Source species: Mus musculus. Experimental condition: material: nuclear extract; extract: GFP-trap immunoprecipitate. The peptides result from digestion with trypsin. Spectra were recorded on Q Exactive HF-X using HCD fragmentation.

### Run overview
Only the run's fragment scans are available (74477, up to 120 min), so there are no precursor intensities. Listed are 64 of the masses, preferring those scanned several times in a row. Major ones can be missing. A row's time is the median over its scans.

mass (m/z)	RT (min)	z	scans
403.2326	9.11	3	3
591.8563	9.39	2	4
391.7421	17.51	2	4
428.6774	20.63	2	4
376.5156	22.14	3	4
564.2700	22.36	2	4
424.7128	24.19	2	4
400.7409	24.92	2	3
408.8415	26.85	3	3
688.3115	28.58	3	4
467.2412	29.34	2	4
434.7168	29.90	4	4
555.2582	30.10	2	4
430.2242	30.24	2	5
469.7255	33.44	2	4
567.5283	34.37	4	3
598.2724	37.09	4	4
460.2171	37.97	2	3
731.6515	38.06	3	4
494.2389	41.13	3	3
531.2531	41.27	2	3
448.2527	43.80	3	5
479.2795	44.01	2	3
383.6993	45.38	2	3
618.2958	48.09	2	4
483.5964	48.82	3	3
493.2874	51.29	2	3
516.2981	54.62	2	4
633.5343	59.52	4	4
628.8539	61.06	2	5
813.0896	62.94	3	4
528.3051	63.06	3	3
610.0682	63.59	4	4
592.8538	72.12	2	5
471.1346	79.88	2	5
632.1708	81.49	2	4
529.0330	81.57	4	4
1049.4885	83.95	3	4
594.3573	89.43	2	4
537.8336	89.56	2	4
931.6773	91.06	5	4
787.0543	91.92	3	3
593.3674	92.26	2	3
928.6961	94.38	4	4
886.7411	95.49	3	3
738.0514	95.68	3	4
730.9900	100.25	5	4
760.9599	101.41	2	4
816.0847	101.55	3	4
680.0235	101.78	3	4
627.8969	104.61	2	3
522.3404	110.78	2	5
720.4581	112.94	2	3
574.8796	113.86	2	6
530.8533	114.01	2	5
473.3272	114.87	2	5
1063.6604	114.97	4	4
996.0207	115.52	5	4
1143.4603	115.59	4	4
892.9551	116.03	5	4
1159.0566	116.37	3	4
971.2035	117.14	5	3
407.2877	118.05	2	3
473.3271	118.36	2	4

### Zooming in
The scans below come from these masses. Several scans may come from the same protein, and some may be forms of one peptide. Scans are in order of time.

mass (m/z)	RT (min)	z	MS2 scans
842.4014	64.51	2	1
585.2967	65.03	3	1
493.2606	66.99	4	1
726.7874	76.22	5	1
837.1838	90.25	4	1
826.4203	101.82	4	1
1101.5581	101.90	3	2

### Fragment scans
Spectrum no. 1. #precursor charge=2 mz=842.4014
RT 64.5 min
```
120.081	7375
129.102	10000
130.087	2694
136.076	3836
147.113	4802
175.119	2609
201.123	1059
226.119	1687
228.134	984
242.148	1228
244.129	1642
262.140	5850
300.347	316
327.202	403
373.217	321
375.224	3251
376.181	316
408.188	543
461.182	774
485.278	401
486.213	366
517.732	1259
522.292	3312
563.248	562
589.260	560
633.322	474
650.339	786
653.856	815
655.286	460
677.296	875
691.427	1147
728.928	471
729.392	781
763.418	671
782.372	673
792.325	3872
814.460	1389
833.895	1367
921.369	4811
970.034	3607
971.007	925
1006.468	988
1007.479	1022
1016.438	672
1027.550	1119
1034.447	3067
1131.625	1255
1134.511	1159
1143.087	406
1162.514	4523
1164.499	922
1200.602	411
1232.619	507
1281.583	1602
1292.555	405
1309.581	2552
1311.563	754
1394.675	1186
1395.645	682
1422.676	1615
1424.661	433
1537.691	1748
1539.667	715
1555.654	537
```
Candidate: [Acetyl]-SRNYNDELQFLDK
Est. probability: 99%
Source protein: RNA-splicing ligase RtcB homolog (Rtcb, Q99LF4)
Fragment annotation:
120.081 F immonium
129.102 y_1-H2O
130.087 y_1-NH3
136.076 Y immonium
147.113 y_1
242.148 internal-LQ
244.129 y_2-H2O
262.140 y_2
373.217 y_6-H2O^2
375.224 y_3
461.182 b_7^2
517.732 b_8^2
522.292 y_4
563.248 b_4
633.322 y_5-NH3
655.286 b_10^2
677.296 b_5
792.325 b_6
833.895 p-NH3^2
921.369 b_7
1016.438 b_8-H2O
1034.447 b_8
1134.511 a_9
1162.514 b_9
1281.583 a_10
1292.555 b_10-NH3
1309.581 b_10
1394.675 a_11
1422.676 b_11
1537.691 b_12

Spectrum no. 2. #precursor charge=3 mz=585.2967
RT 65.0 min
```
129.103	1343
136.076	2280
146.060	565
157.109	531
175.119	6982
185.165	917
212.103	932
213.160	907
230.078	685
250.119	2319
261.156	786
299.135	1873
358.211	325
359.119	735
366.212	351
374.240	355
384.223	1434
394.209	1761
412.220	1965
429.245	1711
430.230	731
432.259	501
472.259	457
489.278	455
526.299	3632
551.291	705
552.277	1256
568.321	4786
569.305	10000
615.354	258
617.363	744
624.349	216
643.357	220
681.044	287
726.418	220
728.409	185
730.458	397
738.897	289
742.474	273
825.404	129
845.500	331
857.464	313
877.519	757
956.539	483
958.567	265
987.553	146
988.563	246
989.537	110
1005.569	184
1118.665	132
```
Candidate: NYNDELQFLDKINK
Est. probability: 99%
Source protein: RNA-splicing ligase RtcB homolog (Rtcb, Q99LF4)
Fragment annotation:
129.103 y_1-H2O
136.076 Y immonium
250.119 a_2
261.156 y_2
374.240 y_3
615.354 y_10-H2O^2
617.363 y_5
624.349 y_10^2
730.458 y_6
738.897 y_12^2
877.519 y_7
987.553 y_8-H2O
988.563 y_8-NH3
1005.569 y_8
1118.665 y_9

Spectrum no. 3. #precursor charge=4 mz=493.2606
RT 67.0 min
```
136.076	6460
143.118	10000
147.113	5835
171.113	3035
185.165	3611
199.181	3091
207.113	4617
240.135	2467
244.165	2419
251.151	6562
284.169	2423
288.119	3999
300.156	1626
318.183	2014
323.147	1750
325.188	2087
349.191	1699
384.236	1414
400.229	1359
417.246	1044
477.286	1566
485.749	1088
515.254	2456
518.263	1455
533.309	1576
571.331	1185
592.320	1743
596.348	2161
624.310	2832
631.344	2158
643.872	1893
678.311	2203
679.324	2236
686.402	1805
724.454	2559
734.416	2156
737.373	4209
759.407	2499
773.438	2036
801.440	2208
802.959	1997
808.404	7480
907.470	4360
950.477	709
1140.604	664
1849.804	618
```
Candidate: GLGHQVATDALVAMEKAMK
Est. probability: 99%
Source protein: RNA-splicing ligase RtcB homolog (Rtcb, Q99LF4)
Fragment annotation:
143.118 a_2
147.113 y_1
171.113 b_2
288.119 internal-ATD
300.156 internal-DAL
323.147 internal-GHQ
349.191 y_3
477.286 y_4
592.320 b_6
737.373 y_6
808.404 y_7
907.470 y_8
950.477 b_10

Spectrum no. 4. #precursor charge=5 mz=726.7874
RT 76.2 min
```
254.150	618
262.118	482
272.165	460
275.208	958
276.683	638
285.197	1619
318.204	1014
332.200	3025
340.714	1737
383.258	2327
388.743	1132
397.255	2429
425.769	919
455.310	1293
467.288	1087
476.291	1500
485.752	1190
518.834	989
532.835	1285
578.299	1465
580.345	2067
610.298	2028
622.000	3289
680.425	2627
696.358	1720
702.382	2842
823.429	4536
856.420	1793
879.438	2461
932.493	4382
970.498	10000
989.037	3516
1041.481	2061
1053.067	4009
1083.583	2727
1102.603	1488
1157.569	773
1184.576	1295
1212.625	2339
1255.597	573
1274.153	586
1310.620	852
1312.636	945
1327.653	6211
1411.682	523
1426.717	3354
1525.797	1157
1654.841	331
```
Candidate: KRGLPQLGTLGAGNHYAEIQVVDEIFNEYAAKK
Est. probability: 99%
Source protein: RNA-splicing ligase RtcB homolog (Rtcb, Q99LF4)
Fragment annotation:
262.118 internal-FN
275.208 y_2
276.683 b_5^2
332.200 b_6-NH3^2
340.714 b_6^2
388.743 b_7-NH3^2
397.255 b_7^2
425.769 b_8^2
455.310 b_4
467.288 b_9-H2O^2
476.291 b_9^2
485.752 y_8^2
532.835 b_10^2
580.345 y_5
622.000 b_18^3
680.425 b_6
702.382 b_20^3
823.429 y_7
932.493 b_18^2
970.498 y_8
989.037 b_19^2
1053.067 b_20^2
1083.583 y_9
1102.603 b_21^2
1212.625 y_10
1274.153 b_24^2
1310.620 y_11-NH3
1327.653 y_11
1426.717 y_12
1525.797 y_13

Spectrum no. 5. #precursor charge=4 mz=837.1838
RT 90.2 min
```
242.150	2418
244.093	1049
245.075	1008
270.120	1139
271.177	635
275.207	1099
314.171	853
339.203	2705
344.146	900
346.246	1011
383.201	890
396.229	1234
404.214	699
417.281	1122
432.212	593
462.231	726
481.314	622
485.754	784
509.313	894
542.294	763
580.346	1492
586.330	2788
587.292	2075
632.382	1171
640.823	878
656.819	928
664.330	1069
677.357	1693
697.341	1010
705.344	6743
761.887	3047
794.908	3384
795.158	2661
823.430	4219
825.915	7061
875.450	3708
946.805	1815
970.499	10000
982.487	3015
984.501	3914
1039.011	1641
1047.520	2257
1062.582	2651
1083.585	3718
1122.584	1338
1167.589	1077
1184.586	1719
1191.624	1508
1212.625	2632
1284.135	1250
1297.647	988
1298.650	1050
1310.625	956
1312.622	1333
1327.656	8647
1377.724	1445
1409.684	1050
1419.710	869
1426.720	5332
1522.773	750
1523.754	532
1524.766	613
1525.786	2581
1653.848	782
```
Against scan 4, this peptide measures about 284.19 Da lighter. The peaks in common include that scan's y_7, y_8, y_8^2, y_9, y_10, y_11, y_12 and y_13. Moved by the same mass: scan 4's b_6 to 396.229 (b_4 here).
Candidate: GLPQLGTLGAGNHYAEIQVVDEIFNEYAAKK
Est. probability: 90%
Source protein: RNA-splicing ligase RtcB homolog (Rtcb, Q99LF4)
Fragment annotation:
242.150 internal-QL
244.093 internal-NE
245.075 internal-DE
271.177 internal-AAK
275.207 y_2
314.171 internal-AEI
339.203 internal-LPQ
344.146 internal-VDE
346.246 y_3
396.229 b_4
417.281 y_4
481.314 a_5
485.754 y_8^2
509.313 b_5
542.294 y_9^2
580.346 y_5
664.330 y_11^2
705.344 y_12-NH3^2
823.430 y_7
875.450 y_15-NH3^2
970.499 y_8
1083.585 y_9
1212.625 y_10
1310.625 y_11-NH3
1327.656 y_11
1409.684 y_12-NH3
1426.720 y_12
1525.786 y_13
1653.848 y_14

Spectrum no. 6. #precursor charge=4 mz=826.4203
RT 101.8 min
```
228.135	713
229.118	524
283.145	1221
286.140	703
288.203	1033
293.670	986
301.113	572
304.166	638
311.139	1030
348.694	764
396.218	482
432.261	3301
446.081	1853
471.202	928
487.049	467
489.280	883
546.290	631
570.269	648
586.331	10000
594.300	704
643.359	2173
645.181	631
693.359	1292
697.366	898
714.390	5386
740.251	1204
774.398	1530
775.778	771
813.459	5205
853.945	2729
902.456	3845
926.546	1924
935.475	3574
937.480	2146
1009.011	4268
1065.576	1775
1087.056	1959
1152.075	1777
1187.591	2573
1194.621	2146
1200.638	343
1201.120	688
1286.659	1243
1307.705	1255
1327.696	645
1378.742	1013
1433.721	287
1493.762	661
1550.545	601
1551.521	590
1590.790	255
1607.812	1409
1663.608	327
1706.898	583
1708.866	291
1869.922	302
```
Candidate: KGFVPNMQVEGVFYVNDALEKLMFEELR
Est. probability: 99%
Source protein: RNA-splicing ligase RtcB homolog (Rtcb, Q99LF4)
Fragment annotation:
228.135 internal-QV
229.118 internal-VE
283.145 internal-FY-CO
286.140 internal-VEG
288.203 y_2
301.113 internal-NDA
304.166 internal-GFV
311.139 internal-FY
432.261 b_4
471.202 internal-PNMQ
546.290 y_4
570.269 internal-PNMQV
594.300 b_11^2
643.359 b_6
693.359 y_5
774.398 b_7
853.945 y_14^2
902.456 b_8
935.475 y_15^2
937.480 y_7
1009.011 y_16^2
1065.576 y_8
1087.056 y_18^2
1187.591 b_11
1194.621 y_9
1201.120 y_20^2
1286.659 b_12
1307.705 y_10
1378.742 y_11
1433.721 b_13
1493.762 y_12
1590.790 y_13-NH3
1607.812 y_13

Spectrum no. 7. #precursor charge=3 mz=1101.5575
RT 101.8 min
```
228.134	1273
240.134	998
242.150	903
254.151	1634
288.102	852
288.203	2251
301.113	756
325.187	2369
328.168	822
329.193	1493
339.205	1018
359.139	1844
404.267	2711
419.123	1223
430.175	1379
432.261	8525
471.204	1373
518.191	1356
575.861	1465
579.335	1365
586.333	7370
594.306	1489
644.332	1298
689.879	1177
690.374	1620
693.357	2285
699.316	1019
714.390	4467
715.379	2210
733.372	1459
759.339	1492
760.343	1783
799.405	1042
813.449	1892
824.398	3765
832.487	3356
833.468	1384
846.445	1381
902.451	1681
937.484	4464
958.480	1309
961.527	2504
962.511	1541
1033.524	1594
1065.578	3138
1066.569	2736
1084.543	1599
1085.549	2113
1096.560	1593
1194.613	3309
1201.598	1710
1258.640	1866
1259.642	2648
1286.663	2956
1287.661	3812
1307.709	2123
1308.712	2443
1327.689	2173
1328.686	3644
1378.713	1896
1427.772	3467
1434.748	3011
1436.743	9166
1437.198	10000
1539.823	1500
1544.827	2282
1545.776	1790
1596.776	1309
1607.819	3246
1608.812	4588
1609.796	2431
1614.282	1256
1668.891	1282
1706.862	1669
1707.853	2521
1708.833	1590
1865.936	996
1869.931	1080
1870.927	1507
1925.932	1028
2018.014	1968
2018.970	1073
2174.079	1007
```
The same neutral mass as scan 6, in a different charge state and at about the same time. The peaks in common include scan 6's y_2, y_5, y_7, y_8, y_9, y_10, y_11 and y_13.
Candidate: KGFVPNMQVEGVFYVNDALEKLMFEELR
Est. probability: 99%
Source protein: RNA-splicing ligase RtcB homolog (Rtcb, Q99LF4)
Fragment annotation:
288.203 y_2
301.113 internal-NDA
404.267 a_4
432.261 b_4
471.204 internal-PNMQ
594.306 b_11^2
689.879 y_11^2
693.357 y_5
699.316 internal-PNMQVE
824.398 y_6
902.451 b_8
937.484 y_7
1065.578 y_8
1194.613 y_9
1286.663 b_12
1287.661 b_12+i
1307.709 y_10
1308.712 y_10+i
1378.713 y_11
1596.776 b_14
1607.819 y_13
1608.812 y_13+i
1706.862 y_14
1707.853 y_14+i
1869.931 y_15
1870.927 y_15+i

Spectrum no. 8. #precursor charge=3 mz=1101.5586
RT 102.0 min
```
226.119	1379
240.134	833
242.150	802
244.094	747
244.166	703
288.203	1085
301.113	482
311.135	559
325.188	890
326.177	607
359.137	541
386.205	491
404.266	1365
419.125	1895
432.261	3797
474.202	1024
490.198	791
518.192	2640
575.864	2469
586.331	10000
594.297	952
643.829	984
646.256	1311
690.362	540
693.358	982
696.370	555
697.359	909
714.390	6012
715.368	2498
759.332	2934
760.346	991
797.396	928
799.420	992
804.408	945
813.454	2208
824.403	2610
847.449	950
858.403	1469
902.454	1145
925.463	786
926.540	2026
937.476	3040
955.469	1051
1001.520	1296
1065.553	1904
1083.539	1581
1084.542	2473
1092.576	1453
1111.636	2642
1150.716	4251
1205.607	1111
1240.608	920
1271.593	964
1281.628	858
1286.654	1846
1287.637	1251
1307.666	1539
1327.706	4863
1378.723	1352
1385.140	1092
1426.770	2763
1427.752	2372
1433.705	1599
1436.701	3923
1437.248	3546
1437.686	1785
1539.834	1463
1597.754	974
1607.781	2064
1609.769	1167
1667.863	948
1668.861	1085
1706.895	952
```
The same neutral mass as scan 6, at another charge and at about the same time. Recurring here: that scan's b_8, b_11^2, b_12, b_13, y_2, y_5, y_7 and y_11.
Candidate: KGFVPNMQVEGVFYVNDALEKLMFEELR
Est. probability: 90%
Source protein: RNA-splicing ligase RtcB homolog (Rtcb, Q99LF4)
Fragment annotation:
288.203 y_2
404.266 a_4
432.261 b_4
594.297 b_11^2
643.829 b_12^2
693.358 y_5
804.408 y_13^2
824.403 y_6
902.454 b_8
937.476 y_7
1001.520 b_9
1286.654 b_12
1378.723 y_11
1433.705 b_13
1706.895 y_14

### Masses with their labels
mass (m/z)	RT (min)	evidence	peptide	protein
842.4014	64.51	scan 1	[Acetyl]-SRNYNDELQFLDK	Rtcb
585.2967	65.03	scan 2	NYNDELQFLDKINK	Rtcb
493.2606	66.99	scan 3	GLGHQVATDALVAMEKAMK	Rtcb
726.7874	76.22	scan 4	KRGLPQLGTLGAGNHYAEIQVVDEIFNEYAAKK	Rtcb
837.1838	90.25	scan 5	GLPQLGTLGAGNHYAEIQVVDEIFNEYAAKK	Rtcb
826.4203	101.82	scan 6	KGFVPNMQVEGVFYVNDALEKLMFEELR	Rtcb
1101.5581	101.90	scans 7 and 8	KGFVPNMQVEGVFYVNDALEKLMFEELR	Rtcb

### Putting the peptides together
- Scans 1, 2, 3, 4, 5, 6, 7 and 8: 6 peptides of RNA-splicing ligase RtcB homolog (Rtcb, Q99LF4). These scans cover residues 2-17, 24-51, 213-245 and 264-282 of its 505 residues.